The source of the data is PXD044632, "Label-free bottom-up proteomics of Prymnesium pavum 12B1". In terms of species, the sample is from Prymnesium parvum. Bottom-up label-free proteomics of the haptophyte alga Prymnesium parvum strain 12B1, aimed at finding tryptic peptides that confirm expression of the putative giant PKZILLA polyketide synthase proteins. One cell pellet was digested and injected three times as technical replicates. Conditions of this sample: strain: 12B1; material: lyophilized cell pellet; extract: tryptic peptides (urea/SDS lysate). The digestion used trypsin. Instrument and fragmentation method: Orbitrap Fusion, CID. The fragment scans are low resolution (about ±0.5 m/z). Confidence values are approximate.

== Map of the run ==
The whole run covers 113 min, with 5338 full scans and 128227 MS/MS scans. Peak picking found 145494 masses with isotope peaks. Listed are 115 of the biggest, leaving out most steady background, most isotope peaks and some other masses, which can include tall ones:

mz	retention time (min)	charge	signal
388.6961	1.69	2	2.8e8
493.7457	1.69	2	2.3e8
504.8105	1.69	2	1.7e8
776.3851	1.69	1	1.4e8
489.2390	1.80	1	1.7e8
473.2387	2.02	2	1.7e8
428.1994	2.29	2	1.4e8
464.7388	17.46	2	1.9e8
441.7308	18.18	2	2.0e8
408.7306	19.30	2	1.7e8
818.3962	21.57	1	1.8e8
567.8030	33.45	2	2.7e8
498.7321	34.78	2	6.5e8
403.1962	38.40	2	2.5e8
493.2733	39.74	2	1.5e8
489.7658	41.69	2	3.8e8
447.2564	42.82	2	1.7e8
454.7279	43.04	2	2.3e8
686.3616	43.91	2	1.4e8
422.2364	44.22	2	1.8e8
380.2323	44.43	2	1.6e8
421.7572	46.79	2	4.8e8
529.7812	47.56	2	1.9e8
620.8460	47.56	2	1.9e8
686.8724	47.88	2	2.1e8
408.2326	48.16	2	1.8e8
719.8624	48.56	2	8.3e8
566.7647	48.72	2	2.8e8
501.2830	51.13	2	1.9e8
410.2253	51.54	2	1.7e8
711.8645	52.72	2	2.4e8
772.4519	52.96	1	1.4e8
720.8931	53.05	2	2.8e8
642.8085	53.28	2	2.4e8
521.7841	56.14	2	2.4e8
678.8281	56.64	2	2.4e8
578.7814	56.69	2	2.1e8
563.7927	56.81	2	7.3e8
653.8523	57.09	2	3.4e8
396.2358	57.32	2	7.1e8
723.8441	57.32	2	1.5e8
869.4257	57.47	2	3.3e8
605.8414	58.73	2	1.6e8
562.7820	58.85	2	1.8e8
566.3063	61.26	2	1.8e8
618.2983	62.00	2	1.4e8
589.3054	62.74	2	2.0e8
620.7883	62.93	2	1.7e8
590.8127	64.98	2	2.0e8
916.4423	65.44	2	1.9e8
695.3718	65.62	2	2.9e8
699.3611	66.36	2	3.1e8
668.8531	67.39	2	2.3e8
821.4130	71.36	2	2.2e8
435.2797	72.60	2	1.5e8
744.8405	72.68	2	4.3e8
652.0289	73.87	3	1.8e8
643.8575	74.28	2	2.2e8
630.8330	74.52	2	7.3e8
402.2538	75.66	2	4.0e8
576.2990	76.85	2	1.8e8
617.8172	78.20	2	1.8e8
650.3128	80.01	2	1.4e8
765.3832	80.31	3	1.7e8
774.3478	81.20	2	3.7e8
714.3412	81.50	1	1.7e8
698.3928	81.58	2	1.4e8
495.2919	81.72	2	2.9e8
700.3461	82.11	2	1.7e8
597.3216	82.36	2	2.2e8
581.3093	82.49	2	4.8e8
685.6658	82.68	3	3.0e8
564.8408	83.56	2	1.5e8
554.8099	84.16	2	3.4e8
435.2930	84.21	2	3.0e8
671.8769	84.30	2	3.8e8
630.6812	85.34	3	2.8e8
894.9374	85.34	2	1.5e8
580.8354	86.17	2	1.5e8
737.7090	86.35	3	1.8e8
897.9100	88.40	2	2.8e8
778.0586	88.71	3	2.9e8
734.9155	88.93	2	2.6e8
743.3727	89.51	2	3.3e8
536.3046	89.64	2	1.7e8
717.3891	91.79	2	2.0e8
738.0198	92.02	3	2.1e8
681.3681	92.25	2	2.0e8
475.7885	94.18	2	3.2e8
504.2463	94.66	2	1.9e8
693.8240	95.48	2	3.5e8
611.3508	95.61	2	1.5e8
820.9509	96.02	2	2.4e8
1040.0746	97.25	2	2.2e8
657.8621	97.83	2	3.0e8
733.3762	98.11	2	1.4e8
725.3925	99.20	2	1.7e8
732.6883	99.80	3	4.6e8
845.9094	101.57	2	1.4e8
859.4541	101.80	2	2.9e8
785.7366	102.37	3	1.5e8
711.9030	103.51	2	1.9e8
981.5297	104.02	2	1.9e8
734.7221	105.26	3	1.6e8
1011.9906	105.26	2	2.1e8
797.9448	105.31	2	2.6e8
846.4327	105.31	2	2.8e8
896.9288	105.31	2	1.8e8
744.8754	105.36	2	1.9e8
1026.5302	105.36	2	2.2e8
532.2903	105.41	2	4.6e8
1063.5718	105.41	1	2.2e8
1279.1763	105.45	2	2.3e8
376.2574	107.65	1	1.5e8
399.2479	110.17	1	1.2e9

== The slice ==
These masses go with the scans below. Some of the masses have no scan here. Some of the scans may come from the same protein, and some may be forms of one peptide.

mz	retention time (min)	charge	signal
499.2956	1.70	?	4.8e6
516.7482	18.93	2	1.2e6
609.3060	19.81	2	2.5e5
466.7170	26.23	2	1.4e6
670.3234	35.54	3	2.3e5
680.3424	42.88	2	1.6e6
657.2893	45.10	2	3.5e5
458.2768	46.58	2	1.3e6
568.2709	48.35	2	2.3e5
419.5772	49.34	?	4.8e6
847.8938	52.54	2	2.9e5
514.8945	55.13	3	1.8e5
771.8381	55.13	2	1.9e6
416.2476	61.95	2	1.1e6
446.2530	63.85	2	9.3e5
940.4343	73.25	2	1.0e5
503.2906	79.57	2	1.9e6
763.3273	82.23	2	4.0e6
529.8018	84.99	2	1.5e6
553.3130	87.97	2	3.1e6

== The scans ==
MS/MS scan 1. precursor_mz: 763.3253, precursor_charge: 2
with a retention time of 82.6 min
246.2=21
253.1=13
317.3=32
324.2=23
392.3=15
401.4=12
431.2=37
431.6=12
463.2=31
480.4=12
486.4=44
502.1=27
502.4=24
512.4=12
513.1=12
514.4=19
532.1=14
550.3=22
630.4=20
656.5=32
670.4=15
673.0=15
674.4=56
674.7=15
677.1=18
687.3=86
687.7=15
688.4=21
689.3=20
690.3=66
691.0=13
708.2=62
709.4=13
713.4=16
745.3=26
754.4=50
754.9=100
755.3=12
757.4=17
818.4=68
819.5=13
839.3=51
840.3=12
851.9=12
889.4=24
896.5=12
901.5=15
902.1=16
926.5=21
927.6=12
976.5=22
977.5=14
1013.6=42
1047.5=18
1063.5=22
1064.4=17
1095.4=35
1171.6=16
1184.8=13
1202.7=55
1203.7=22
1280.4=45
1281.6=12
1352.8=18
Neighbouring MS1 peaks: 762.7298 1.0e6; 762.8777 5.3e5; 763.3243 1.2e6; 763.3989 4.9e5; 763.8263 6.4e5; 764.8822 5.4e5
Candidate: C[Pyro-carbamidomethyl]TFASSAMGQANAAR [more likely than not]
Peak identities:
246.2 → y2
317.3 → y3
431.2 → y4
463.2 → b4
502.4 → y5
532.1 → b5-H2O
550.3 → b5
630.4 → y6
687.3 → y7
690.3 → b7-H2O
708.2 → b7
709.4 → b7 isotope
754.4 → p-H2O++
818.4 → y8
819.5 → y8 isotope
839.3 → b8
840.3 → b8 isotope
889.4 → y9
976.5 → y10
977.5 → y10 isotope
1063.5 → y11
1064.4 → y11 isotope
1095.4 → b11
1280.4 → b13
1281.6 → y13

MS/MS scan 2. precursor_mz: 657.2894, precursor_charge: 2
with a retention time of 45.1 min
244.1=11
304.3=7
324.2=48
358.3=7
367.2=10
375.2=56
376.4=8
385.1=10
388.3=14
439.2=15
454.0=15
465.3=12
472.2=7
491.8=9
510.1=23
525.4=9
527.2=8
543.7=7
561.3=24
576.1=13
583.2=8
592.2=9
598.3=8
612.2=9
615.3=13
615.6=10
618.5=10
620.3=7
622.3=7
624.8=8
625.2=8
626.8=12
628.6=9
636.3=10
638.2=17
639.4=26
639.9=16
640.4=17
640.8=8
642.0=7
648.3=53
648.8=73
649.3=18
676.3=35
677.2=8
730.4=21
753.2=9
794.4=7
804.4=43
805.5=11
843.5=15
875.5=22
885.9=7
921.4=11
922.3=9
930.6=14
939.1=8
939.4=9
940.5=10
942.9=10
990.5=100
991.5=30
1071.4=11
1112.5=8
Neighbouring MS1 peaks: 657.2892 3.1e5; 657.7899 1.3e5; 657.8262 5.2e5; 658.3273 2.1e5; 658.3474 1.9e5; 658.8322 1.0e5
Candidate: YC[Carbamidomethyl]DAQDSVSIR [almost certain]
Peak identities:
324.2 → b2
358.3 → y3-NH3
375.2 → y3
376.4 → y3 isotope
439.2 → b3
510.1 → b4
561.3 → y5
620.3 → b5-H2O
638.2 → b5
648.3 → p-H2O++
676.3 → y6
677.2 → y6 isotope
753.2 → b6
804.4 → y7
805.5 → y7 isotope
875.5 → y8
921.4 → b8-H2O
939.4 → b8
990.5 → y9
991.5 → y9 isotope

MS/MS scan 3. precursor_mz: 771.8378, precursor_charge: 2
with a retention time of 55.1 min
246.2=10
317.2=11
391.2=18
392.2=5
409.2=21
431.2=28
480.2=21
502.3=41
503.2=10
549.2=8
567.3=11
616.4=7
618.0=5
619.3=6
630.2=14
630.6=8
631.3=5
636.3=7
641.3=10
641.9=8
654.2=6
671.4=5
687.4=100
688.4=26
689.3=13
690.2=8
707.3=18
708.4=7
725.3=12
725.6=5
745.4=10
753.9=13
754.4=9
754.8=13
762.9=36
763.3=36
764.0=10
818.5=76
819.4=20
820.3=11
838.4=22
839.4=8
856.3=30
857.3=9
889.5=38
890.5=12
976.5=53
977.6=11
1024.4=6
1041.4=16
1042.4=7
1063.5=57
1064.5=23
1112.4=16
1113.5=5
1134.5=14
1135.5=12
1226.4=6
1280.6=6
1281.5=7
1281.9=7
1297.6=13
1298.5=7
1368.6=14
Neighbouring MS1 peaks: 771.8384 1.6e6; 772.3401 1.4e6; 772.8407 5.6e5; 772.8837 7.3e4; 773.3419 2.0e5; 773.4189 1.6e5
Candidate: C[Carbamidomethyl]TFASSAMGQANAAR [almost certain]
Peak identities:
246.2 → y2
317.2 → y3
391.2 → b3-H2O
392.2 → b3-H2O isotope
409.2 → b3
431.2 → y4
480.2 → b4
502.3 → y5
503.2 → y5 isotope
549.2 → b5-H2O
567.3 → b5
630.2 → y6
636.3 → b6-H2O
641.3 → y13++
654.2 → b6
687.4 → y7
688.4 → y7 isotope
707.3 → b7-H2O
708.4 → b7-H2O isotope
725.3 → b7
763.3 → p-H2O++
818.5 → y8
819.4 → y8 isotope
838.4 → b8-H2O
839.4 → b8-H2O isotope
856.3 → b8
857.3 → b8 isotope
889.5 → y9
890.5 → y9 isotope
976.5 → y10
977.6 → y10 isotope
1024.4 → b10-NH3
1041.4 → b10
1042.4 → b10 isotope
1063.5 → y11
1064.5 → y11 isotope
1112.4 → b11
1113.5 → b11 isotope
1134.5 → y12
1135.5 → y12 isotope
1226.4 → b12
1280.6 → b13-NH3
1281.5 → y13
1297.6 → b13
1298.5 → b13 isotope
1368.6 → b14

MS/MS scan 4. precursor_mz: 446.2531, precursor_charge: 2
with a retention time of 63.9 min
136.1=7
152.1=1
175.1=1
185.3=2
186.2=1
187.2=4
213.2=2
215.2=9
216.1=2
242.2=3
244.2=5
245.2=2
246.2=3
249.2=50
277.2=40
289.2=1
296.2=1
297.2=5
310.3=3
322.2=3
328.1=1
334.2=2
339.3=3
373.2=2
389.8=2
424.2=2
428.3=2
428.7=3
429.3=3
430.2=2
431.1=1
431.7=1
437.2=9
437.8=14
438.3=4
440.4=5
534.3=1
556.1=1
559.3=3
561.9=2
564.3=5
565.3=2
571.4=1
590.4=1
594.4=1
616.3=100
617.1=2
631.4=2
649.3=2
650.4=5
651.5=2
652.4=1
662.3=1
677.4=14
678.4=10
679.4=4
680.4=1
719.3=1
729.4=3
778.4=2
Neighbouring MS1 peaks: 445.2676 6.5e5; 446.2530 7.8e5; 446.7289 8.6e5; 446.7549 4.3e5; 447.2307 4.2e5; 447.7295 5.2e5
Candidate: no reliable match

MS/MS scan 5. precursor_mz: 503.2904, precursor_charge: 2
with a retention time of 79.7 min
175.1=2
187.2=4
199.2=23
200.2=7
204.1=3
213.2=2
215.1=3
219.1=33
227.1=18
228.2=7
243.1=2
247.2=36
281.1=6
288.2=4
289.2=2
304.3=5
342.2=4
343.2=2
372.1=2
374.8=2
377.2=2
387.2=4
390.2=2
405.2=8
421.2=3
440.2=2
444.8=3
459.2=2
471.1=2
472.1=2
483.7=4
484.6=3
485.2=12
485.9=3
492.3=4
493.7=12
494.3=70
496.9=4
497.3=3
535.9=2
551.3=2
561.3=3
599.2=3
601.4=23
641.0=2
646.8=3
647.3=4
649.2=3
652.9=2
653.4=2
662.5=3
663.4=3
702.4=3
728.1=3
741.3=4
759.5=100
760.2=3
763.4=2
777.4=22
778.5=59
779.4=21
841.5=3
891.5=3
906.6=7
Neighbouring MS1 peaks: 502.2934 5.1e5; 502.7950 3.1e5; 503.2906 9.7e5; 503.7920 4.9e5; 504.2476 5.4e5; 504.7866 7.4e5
Candidate: VFGTPMIIK [more likely than not]
Peak identities:
219.1 → a2
247.2 → b2
304.3 → b3
377.2 → a4
387.2 → b4-H2O
405.2 → b4
494.3 → p-H2O++
601.4 → y5
702.4 → y6
759.5 → y7
841.5 → b8-H2O
906.6 → y8

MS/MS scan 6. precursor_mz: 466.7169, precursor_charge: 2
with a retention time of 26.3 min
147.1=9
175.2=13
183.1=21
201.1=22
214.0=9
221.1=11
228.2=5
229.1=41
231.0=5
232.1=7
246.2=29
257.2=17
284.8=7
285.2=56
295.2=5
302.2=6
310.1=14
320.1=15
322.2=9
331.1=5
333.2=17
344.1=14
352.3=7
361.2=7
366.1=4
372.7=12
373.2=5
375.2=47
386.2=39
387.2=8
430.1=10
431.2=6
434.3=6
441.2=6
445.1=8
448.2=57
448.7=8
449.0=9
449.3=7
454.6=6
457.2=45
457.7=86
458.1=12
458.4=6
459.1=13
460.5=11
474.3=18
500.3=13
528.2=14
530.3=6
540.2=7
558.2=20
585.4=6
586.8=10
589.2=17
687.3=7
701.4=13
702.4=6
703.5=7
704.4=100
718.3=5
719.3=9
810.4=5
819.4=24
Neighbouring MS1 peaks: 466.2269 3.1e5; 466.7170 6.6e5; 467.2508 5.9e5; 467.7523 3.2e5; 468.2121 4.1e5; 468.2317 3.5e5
Candidate: LDDDVEAR [almost certain]
Peak identities:
175.2 → y1
201.1 → a2
228.2 → y2-H2O
229.1 → b2
246.2 → y2
295.2 → y5++
344.1 → b3
375.2 → y3
441.2 → b4-H2O
457.7 → p-H2O++
459.1 → b4
474.3 → y4
530.3 → a5
540.2 → b5-H2O
558.2 → b5
589.2 → y5
704.4 → y6
819.4 → y7

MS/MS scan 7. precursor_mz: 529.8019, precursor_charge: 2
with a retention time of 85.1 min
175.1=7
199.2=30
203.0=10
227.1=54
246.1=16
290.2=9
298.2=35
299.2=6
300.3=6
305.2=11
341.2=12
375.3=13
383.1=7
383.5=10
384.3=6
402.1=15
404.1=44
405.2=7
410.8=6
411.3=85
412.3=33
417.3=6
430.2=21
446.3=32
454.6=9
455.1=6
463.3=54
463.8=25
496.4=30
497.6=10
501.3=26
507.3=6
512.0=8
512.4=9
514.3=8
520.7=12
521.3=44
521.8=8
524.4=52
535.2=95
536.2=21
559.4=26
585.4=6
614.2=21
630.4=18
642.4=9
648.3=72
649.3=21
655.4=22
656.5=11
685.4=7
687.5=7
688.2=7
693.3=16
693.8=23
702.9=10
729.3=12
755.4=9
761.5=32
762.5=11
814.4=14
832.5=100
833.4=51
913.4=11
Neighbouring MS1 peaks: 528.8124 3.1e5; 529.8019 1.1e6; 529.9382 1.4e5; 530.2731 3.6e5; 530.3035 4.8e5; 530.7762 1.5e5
Candidate: ILALLMNRD [almost certain]
Peak identities:
199.2 → a2
227.1 → b2
290.2 → y2
298.2 → b3
404.1 → y3
405.2 → y3 isotope
411.3 → b4
412.3 → b4 isotope
463.3 → b8++
496.4 → a5
507.3 → b5-NH3
521.3 → p-H2O++
524.4 → b5
535.2 → y4
536.2 → y4 isotope
648.3 → y5
649.3 → y5 isotope
655.4 → b6
656.5 → b6 isotope
761.5 → y6
762.5 → y6 isotope
814.4 → y7-H2O
832.5 → y7
833.4 → y7 isotope

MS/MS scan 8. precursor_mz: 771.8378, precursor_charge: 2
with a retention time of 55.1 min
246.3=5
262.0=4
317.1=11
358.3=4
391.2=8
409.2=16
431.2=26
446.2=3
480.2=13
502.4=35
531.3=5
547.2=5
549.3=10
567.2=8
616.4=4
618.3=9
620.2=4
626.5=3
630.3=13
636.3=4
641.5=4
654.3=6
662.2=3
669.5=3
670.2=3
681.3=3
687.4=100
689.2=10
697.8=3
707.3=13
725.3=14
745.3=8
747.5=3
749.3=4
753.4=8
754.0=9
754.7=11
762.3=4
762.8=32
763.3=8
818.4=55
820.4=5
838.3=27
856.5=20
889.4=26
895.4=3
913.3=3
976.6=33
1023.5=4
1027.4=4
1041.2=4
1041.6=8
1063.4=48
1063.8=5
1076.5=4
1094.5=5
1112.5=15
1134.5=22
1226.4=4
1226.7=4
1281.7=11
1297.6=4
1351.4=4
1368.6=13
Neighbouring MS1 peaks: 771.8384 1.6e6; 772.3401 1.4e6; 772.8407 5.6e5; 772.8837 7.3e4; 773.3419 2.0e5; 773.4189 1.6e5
Same precursor as scan 3 and at about the same time. Recurring here: that scan's y7, y8, y9, y10, y11, y12, y13 and y13++.
Candidate: C[Carbamidomethyl]TFASSAMGQANAAR [almost certain]
Peak identities:
246.3 → y2
262.0 → b2
317.1 → y3
391.2 → b3-H2O
409.2 → b3
431.2 → y4
480.2 → b4
502.4 → y5
549.3 → b5-H2O
567.2 → b5
630.3 → y6
636.3 → b6-H2O
641.5 → y13++
654.3 → b6
687.4 → y7
707.3 → b7-H2O
725.3 → b7
762.8 → p-H2O++
818.4 → y8
838.3 → b8-H2O
856.5 → b8
889.4 → y9
895.4 → b9-H2O
913.3 → b9
976.6 → y10
1023.5 → b10-H2O
1063.4 → y11
1094.5 → b11-H2O
1112.5 → b11
1134.5 → y12
1226.4 → b12
1281.7 → y13
1297.6 → b13
1368.6 → b14

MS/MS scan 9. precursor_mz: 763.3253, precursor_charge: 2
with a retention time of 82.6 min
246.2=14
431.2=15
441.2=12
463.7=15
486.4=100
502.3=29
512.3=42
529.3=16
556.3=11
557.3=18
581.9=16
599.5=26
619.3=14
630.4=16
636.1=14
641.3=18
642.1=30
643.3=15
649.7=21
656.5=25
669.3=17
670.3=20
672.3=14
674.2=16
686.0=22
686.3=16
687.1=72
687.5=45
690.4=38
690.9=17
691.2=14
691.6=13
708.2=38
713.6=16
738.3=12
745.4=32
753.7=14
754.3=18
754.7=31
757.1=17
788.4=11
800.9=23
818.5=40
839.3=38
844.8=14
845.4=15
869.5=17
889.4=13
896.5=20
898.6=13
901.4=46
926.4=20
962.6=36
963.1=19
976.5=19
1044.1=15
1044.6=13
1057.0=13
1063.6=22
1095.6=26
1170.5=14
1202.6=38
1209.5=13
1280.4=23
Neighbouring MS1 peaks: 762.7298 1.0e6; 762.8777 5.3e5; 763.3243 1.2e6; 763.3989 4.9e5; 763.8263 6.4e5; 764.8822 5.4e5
Relative to scan 3, the neutral mass is about 17.03 Da lighter. Shared peaks include scan 3's y4, y5, y6, y7, y8, y9, y10 and y11. Shifted by that mass: scan 3's b7 to 708.2, b8 to 839.3, b11 to 1095.6, b12 to 1209.5, b13 to 1280.4.
Candidate: C[Pyro-carbamidomethyl]TFASSAMGQANAAR [highly likely]
Peak identities:
246.2 → y2
431.2 → y4
502.3 → y5
619.3 → b6-H2O
630.4 → y6
687.5 → y7
690.4 → b7-H2O
708.2 → b7
754.7 → p-H2O++
818.5 → y8
839.3 → b8
889.4 → y9
896.5 → b9
976.5 → y10
1063.6 → y11
1095.6 → b11
1209.5 → b12
1280.4 → b13

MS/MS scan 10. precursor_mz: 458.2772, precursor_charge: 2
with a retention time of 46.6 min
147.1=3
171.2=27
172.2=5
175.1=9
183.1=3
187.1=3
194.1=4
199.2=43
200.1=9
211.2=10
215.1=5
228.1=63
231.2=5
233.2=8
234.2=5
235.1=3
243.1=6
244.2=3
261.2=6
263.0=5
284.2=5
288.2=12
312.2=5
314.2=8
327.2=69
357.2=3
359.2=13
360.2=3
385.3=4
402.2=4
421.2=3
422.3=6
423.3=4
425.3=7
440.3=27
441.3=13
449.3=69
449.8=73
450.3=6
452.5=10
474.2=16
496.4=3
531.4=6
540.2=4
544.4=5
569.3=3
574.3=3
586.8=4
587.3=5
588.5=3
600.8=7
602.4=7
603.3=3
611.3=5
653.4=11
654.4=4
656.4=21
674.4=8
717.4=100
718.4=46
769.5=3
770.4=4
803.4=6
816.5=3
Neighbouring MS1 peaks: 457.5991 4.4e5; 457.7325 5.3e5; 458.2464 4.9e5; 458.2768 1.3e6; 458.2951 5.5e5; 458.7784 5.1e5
Candidate: VVDAALISK [more likely than not]
Peak identities:
147.1 → y1
171.2 → a2
199.2 → b2
314.2 → b3
359.2 → y7++
385.3 → b4
449.3 → p-H2O++
531.4 → y5
569.3 → b6
602.4 → y6
603.3 → y6 isotope
717.4 → y7
718.4 → y7 isotope
769.5 → b8
816.5 → y8

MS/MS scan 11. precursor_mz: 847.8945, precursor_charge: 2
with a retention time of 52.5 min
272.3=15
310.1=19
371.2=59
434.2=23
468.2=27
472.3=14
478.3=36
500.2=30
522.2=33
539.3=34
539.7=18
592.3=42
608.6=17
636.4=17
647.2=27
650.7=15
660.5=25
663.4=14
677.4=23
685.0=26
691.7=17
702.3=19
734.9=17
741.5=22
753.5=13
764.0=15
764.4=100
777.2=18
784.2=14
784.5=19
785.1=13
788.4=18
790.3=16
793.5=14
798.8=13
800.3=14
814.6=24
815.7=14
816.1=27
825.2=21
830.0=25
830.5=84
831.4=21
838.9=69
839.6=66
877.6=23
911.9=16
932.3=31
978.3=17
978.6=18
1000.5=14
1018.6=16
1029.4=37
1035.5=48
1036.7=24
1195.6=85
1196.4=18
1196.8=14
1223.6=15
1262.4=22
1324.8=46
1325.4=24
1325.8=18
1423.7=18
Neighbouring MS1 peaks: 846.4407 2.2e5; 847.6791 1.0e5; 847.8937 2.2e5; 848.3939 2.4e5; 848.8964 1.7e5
Candidate: AAEVEC[Carbamidomethyl]GTLSNESSLK [almost certain]
Peak identities:
272.3 → b3
371.2 → b4
434.2 → y4
472.3 → a5
500.2 → b5
677.4 → y6
764.4 → y7
800.3 → b8-H2O
838.9 → p-H2O++
877.6 → y8
978.6 → y9
1000.5 → b10-H2O
1018.6 → b10 or y10-NH3
1035.5 → y10
1036.7 → y10 isotope
1195.6 → y11
1196.4 → y11 isotope
1324.8 → y12
1423.7 → y13

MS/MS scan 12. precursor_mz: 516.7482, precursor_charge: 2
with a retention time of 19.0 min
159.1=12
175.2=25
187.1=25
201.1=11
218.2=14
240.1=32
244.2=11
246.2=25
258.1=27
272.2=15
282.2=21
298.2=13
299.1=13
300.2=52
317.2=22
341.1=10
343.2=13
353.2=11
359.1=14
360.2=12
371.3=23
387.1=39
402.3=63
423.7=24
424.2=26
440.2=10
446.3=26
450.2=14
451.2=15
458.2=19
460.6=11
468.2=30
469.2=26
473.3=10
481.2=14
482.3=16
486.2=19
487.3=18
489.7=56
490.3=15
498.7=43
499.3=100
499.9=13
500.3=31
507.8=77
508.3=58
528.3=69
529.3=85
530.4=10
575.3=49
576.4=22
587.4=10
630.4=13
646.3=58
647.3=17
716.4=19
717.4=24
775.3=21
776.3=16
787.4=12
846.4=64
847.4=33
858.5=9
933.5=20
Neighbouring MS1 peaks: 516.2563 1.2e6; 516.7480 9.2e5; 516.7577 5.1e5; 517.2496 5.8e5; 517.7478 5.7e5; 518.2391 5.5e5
Candidate: VSAEAEEAAR [almost certain]
Peak identities:
159.1 → a2
175.2 → y1
187.1 → b2
240.1 → b3-H2O
246.2 → y2
258.1 → b3
300.2 → y3-NH3
317.2 → y3
387.1 → b4
423.7 → y8++
440.2 → b5-H2O
446.3 → y4
458.2 → b5
507.8 → p-H2O++
575.3 → y5
576.4 → y5 isotope
587.4 → b6
646.3 → y6
647.3 → y6 isotope
716.4 → b7
775.3 → y7
787.4 → b8
846.4 → y8
847.4 → y8 isotope
858.5 → b9
933.5 → y9

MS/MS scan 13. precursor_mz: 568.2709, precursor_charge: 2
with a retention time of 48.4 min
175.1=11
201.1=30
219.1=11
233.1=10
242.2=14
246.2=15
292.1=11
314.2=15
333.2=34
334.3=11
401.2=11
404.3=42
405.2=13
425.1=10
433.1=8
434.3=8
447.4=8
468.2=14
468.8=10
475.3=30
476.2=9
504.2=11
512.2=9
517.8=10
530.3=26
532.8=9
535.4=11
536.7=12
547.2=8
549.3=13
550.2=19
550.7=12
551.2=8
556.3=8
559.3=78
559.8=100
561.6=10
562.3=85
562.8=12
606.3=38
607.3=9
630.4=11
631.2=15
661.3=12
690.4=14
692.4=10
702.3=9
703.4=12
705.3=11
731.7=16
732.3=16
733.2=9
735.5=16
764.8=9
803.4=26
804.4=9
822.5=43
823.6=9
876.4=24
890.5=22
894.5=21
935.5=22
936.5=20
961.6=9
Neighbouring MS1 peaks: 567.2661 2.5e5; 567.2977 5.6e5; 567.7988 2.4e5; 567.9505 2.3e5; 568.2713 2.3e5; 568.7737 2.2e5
Candidate: AELSEMAASAR [almost certain]
Peak identities:
175.1 → y1
201.1 → b2
246.2 → y2
314.2 → b3
333.2 → y3
401.2 → b4
404.3 → y4
405.2 → y4 isotope
468.2 → y9++
475.3 → y5
476.2 → y5 isotope
512.2 → b5-H2O
530.3 → b5
532.8 → y10++
559.3 → p-H2O++
606.3 → y6
607.3 → y6 isotope
661.3 → b6
732.3 → b7
733.2 → b7 isotope
803.4 → b8
822.5 → y8
823.6 → y8 isotope
890.5 → b9
935.5 → y9
961.6 → b10

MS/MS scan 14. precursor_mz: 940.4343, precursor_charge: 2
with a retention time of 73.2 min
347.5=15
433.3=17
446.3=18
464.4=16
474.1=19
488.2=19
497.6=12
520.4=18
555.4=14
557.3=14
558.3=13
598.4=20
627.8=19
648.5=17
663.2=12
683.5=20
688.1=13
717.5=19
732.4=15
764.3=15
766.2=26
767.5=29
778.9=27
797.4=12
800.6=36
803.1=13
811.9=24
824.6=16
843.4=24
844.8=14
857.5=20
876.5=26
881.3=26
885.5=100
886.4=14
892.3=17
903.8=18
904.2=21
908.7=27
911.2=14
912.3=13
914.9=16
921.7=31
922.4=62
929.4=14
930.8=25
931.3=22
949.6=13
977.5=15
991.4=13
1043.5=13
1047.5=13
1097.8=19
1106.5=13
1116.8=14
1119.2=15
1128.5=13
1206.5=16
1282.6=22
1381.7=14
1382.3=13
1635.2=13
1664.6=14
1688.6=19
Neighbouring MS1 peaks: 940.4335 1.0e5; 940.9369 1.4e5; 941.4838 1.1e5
Candidate: LGQAEVSDMTDATDVTAR [about even]
Peak identities:
347.5 → y3
446.3 → y4
598.4 → b6
800.6 → b8
949.6 → y9
1282.6 → y12
1381.7 → y13

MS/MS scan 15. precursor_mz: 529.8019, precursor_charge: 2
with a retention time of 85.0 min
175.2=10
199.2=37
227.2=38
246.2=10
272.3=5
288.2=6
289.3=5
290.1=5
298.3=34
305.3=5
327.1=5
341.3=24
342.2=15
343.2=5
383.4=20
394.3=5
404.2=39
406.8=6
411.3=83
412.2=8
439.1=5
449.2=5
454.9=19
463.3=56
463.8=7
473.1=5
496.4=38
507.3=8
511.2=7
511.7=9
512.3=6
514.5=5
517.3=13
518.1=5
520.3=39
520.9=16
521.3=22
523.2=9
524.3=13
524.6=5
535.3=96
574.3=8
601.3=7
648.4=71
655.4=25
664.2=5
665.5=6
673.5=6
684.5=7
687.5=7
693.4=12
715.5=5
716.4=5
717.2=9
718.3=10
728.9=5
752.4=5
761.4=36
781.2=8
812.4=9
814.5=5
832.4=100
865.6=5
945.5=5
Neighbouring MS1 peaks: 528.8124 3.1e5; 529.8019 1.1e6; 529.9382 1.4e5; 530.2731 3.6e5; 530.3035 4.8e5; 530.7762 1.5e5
The same precursor as scan 7 and at about the same time. The peaks in common include scan 7's b6, b8++, y2, y3, y4, y5, y6 and y7.
Candidate: ILALLMNRD [almost certain]
Peak identities:
199.2 → a2
227.2 → b2
290.1 → y2
298.3 → b3
383.4 → a4
404.2 → y3
411.3 → b4
412.2 → b4 isotope
463.3 → b8++
517.3 → y4-H2O
520.3 → p-H2O++
524.3 → b5
535.3 → y4
648.4 → y5
655.4 → b6
752.4 → b7-NH3
761.4 → y6
814.5 → y7-H2O
832.4 → y7
945.5 → y8

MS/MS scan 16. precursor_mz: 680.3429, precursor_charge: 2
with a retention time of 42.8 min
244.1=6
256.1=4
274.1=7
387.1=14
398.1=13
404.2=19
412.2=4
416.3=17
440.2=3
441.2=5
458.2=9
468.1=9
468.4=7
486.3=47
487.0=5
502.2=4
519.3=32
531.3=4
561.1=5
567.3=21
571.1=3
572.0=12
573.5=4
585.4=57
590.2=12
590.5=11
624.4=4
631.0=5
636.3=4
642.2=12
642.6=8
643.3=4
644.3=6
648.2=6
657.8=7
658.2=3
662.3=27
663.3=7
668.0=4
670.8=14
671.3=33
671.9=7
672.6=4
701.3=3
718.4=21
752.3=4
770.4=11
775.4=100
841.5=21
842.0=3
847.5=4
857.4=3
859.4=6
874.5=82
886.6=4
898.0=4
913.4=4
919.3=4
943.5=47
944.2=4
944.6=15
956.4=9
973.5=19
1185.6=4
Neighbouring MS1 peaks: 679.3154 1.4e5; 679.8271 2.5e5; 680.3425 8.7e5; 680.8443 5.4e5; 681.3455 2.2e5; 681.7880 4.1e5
Candidate: GSELVVGQADTQR [almost certain]
Peak identities:
256.1 → b3-H2O
274.1 → b3
387.1 → b4
404.2 → y3
458.2 → a5
468.1 → b5-H2O
486.3 → b5
502.2 → y4-NH3
519.3 → y4
567.3 → b6-H2O
585.4 → b6
590.2 → y5
624.4 → b7-H2O
642.2 → b7
671.3 → p-H2O++
701.3 → y6-NH3
718.4 → y6
770.4 → b8
775.4 → y7
841.5 → b9
857.4 → y8-NH3
874.5 → y8
956.4 → b10
973.5 → y9
1185.6 → b12

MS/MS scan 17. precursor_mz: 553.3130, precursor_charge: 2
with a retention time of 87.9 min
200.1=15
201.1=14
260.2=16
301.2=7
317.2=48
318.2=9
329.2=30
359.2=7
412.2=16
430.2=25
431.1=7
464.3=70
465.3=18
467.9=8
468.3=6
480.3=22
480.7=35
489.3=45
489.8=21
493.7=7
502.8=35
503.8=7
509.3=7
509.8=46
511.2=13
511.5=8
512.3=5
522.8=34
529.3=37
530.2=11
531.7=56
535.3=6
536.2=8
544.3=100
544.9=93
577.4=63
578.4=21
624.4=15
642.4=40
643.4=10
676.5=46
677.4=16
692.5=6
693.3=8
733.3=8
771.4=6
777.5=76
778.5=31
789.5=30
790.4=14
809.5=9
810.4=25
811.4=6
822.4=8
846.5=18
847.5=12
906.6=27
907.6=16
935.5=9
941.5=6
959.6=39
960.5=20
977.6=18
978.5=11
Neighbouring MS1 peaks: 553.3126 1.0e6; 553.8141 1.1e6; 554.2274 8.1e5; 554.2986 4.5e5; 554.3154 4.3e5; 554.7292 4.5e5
Candidate: GAAETVLFGLK [almost certain]
Peak identities:
200.1 → b3
260.2 → y2
301.2 → a4
317.2 → y3
329.2 → b4
412.2 → b5-H2O
430.2 → b5
431.1 → b5 isotope
464.3 → y4
465.3 → y4 isotope
489.3 → y9++
529.3 → b6
530.2 → b6 isotope
544.3 → p-H2O++
577.4 → y5
578.4 → y5 isotope
624.4 → b7-H2O
642.4 → b7
643.4 → b7 isotope
676.5 → y6
677.4 → y6 isotope
771.4 → b8-H2O
777.5 → y7
778.5 → y7 isotope
789.5 → b8
790.4 → b8 isotope
846.5 → b9
847.5 → b9 isotope
906.6 → y8
907.6 → y8 isotope
941.5 → b10-H2O
959.6 → b10
977.6 → y9
978.5 → y9 isotope

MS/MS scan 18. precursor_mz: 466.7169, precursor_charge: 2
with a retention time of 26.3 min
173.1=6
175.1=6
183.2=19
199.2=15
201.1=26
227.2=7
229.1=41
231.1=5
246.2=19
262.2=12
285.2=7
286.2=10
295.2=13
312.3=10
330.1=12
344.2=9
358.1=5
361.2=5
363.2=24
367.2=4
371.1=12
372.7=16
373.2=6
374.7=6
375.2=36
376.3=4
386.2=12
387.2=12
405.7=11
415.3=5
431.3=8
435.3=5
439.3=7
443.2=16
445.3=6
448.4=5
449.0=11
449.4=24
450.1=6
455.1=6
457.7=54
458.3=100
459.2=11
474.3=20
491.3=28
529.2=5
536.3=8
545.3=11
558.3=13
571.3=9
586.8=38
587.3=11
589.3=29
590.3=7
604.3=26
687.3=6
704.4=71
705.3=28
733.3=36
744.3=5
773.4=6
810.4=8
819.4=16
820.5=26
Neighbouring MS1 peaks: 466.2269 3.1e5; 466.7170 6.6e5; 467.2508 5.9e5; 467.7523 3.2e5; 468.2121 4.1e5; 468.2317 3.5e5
Same precursor as scan 6 and at about the same time. The peaks in common include scan 6's y1, y2, y3, y4, y5, y5++, y6 and y7.
Candidate: LDDDVEAR [almost certain]
Peak identities:
175.1 → y1
201.1 → a2
229.1 → b2
246.2 → y2
295.2 → y5++
344.2 → b3
358.1 → y3-NH3
375.2 → y3
376.3 → y3 isotope
431.3 → a4
457.7 → p-H2O++
474.3 → y4
558.3 → b5
571.3 → y5-H2O
589.3 → y5
590.3 → y5 isotope
704.4 → y6
705.3 → y6 isotope
819.4 → y7

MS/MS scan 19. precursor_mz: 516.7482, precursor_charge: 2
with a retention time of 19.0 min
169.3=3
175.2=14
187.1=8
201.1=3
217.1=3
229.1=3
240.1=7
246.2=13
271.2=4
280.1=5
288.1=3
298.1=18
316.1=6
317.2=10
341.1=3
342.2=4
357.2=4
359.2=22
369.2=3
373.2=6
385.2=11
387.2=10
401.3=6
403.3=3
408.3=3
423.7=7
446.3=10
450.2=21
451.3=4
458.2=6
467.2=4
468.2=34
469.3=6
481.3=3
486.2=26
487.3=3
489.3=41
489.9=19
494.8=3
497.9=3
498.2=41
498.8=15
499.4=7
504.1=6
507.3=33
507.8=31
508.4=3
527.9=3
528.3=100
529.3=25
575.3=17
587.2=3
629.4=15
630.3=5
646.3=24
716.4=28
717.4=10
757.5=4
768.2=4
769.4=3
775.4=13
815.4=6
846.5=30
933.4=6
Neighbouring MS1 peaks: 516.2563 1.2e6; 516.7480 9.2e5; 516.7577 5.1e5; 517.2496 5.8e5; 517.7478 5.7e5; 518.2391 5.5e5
Same precursor as scan 12 and at about the same time. Shared peaks include scan 12's y3, y4, y5, y6, y7, y8, y8++ and y9.
Candidate: VSAEAEEAAR [almost certain]
Peak identities:
169.3 → b2-H2O
175.2 → y1
187.1 → b2
229.1 → y2-NH3
240.1 → b3-H2O
246.2 → y2
288.1 → y5++
317.2 → y3
359.2 → a4
369.2 → b4-H2O
387.2 → b4
423.7 → y8++
446.3 → y4
458.2 → b5
467.2 → y9++
507.3 → p-H2O++
575.3 → y5
587.2 → b6
629.4 → y6-NH3
630.3 → y6-NH3 isotope
646.3 → y6
716.4 → b7
717.4 → b7 isotope
757.5 → y7-H2O
775.4 → y7
846.5 → y8
933.4 → y9

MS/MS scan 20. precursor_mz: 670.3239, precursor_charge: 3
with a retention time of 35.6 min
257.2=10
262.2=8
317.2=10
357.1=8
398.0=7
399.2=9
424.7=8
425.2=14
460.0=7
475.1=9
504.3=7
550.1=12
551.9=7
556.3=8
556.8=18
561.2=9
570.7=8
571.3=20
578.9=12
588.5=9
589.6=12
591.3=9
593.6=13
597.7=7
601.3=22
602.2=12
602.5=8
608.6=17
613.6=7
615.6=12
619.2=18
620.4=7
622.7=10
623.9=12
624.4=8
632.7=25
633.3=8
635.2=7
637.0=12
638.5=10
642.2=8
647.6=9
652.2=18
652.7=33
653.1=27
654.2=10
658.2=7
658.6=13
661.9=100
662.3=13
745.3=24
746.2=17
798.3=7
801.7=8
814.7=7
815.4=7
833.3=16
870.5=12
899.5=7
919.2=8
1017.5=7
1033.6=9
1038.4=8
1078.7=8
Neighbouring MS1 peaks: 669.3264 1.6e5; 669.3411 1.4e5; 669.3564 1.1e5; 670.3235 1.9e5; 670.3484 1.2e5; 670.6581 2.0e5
Candidate: APHAALQLSSNSSGSPNQDK [highly likely]
Peak identities:
262.2 → y2
504.3 → y4
551.9 → y11-H2O++
561.2 → b6 or y11++
589.6 → b12++
601.3 → y5
623.9 → b13-H2O++
632.7 → b13++
745.3 → y7
815.4 → y8-NH3
919.2 → y9
1033.6 → y10

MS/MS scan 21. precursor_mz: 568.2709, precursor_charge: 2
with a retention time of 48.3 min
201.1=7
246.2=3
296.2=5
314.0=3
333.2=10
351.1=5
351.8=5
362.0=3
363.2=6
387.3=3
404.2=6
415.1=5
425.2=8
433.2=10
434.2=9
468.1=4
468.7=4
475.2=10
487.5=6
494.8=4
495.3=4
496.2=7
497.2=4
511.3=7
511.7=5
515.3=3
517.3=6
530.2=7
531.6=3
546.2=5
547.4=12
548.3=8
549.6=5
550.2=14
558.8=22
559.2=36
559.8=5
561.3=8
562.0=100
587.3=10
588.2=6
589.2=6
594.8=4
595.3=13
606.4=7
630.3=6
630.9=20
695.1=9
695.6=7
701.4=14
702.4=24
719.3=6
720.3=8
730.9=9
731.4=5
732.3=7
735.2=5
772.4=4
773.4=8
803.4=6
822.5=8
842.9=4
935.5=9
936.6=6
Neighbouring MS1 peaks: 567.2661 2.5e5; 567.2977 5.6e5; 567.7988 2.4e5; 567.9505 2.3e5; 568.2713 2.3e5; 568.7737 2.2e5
Same precursor as scan 13 and at about the same time. The peaks in common include that scan's b8, y2, y3, y4, y5, y6, y8 and y9.
Candidate: AELSEMAASAR [almost certain]
Peak identities:
201.1 → b2
246.2 → y2
296.2 → b3-H2O
333.2 → y3
387.3 → y4-NH3
404.2 → y4
475.2 → y5
530.2 → b5
559.2 → p-H2O++
606.4 → y6
732.3 → b7
803.4 → b8
822.5 → y8
935.5 → y9
936.6 → y9 isotope

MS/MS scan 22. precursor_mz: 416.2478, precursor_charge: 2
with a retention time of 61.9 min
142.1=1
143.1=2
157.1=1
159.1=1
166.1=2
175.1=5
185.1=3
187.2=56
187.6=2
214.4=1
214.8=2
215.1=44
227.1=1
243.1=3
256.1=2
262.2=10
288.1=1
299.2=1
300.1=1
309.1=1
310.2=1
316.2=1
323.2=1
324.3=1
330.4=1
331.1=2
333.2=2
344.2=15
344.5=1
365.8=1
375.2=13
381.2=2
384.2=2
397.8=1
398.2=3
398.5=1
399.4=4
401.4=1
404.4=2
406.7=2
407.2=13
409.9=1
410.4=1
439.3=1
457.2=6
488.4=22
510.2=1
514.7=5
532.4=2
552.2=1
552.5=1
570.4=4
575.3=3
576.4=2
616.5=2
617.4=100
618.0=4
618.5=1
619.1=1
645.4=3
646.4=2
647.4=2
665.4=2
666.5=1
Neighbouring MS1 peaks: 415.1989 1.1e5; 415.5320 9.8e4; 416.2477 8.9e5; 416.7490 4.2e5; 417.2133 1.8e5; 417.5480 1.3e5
Candidate: TLELLSR [almost certain]
Peak identities:
175.1 → y1
187.2 → a2
215.1 → b2
262.2 → y2
344.2 → b3
375.2 → y3
407.2 → p-H2O++
457.2 → b4
488.4 → y4
570.4 → b5
617.4 → y5

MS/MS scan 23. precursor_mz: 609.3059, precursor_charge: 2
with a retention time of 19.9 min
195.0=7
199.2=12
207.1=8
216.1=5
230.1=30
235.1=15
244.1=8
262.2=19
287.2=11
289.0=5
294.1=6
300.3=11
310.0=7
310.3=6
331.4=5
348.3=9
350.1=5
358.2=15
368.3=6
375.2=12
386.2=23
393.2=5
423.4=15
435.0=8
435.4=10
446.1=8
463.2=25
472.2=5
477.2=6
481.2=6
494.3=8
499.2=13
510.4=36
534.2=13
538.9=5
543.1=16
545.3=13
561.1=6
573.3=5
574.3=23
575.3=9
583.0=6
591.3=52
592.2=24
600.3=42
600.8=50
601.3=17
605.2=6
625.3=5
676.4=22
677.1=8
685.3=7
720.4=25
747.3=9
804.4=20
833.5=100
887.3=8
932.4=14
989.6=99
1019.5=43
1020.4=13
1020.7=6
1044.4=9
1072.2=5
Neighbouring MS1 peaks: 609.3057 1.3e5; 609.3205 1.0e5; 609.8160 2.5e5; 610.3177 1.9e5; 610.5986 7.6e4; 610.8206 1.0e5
Candidate: VVSQQTEDGVR [almost certain]
Peak identities:
199.2 → b2
331.4 → y3
386.2 → a4
446.1 → y4
510.4 → y9++
600.3 → p-H2O++
625.3 → b6-H2O
676.4 → y6
804.4 → y7
887.3 → b8
932.4 → y8
1019.5 → y9
1020.4 → y9 isotope

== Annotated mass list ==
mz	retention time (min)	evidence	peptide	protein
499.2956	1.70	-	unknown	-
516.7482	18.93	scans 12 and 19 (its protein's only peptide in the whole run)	VSAEAEEAAR	CHAT domain-containing protein (A0AB34J364) (rests on one peptide)
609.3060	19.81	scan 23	VVSQQTEDGVR	Poly [ADP-ribose] polymerase (A0AB34JPP7)
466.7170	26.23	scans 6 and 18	LDDDVEAR	G10 protein (A0AB34IIN0)
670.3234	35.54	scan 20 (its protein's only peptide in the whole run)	APHAALQLSSNSSGSPNQDK	Protein kinase domain-containing protein (A0AB34J884) (rests on one peptide)
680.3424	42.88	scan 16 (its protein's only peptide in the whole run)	GSELVVGQADTQR	Biogenesis of lysosome-related organelles complex 1 subunit 1 (A0AB34JZG7) (rests on one peptide)
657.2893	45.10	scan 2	YC[Carbamidomethyl]DAQDSVSIR	NB-ARC domain-containing protein (A0AB34K8K5)
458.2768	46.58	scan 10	VVDAALISK (uncertain)	G10 protein (A0AB34IIN0), if the peptide is right
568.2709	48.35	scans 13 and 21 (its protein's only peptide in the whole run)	AELSEMAASAR	JmjC domain-containing protein (A0AB34JS04) (rests on one peptide)
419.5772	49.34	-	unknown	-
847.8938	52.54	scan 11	AAEVEC[Carbamidomethyl]GTLSNESSLK	NB-ARC domain-containing protein (A0AB34K8K5)
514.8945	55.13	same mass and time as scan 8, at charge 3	C[Carbamidomethyl]TFASSAMGQANAAR	Pentapeptide repeat-containing protein (A0AB34K2C4)
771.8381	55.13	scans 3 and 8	C[Carbamidomethyl]TFASSAMGQANAAR	Pentapeptide repeat-containing protein (A0AB34K2C4)
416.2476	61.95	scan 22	TLELLSR	ACT domain-containing protein (A0AB34IJE6)
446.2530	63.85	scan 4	unknown	-
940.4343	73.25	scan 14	LGQAEVSDMTDATDVTAR (uncertain)	Poly [ADP-ribose] polymerase (A0AB34JPP7), if the peptide is right
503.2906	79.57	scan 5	VFGTPMIIK (uncertain)	Nucleotidyl transferase domain-containing protein (A0AB34J3K0), if the peptide is right
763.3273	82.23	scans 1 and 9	C[Pyro-carbamidomethyl]TFASSAMGQANAAR	Pentapeptide repeat-containing protein (A0AB34K2C4)
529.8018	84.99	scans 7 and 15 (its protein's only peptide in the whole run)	ILALLMNRD	Uncharacterized protein (A0AB34JYE5) (rests on one peptide)
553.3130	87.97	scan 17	GAAETVLFGLK	Nucleotidyl transferase domain-containing protein (A0AB34J3K0)

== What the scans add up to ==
- Scans 2 and 11: 2 peptides of NB-ARC domain-containing protein (AB1Y20_001719, A0AB34K8K5). These scans cover residues 438-453 and 1182-1192 of its 1219 residues.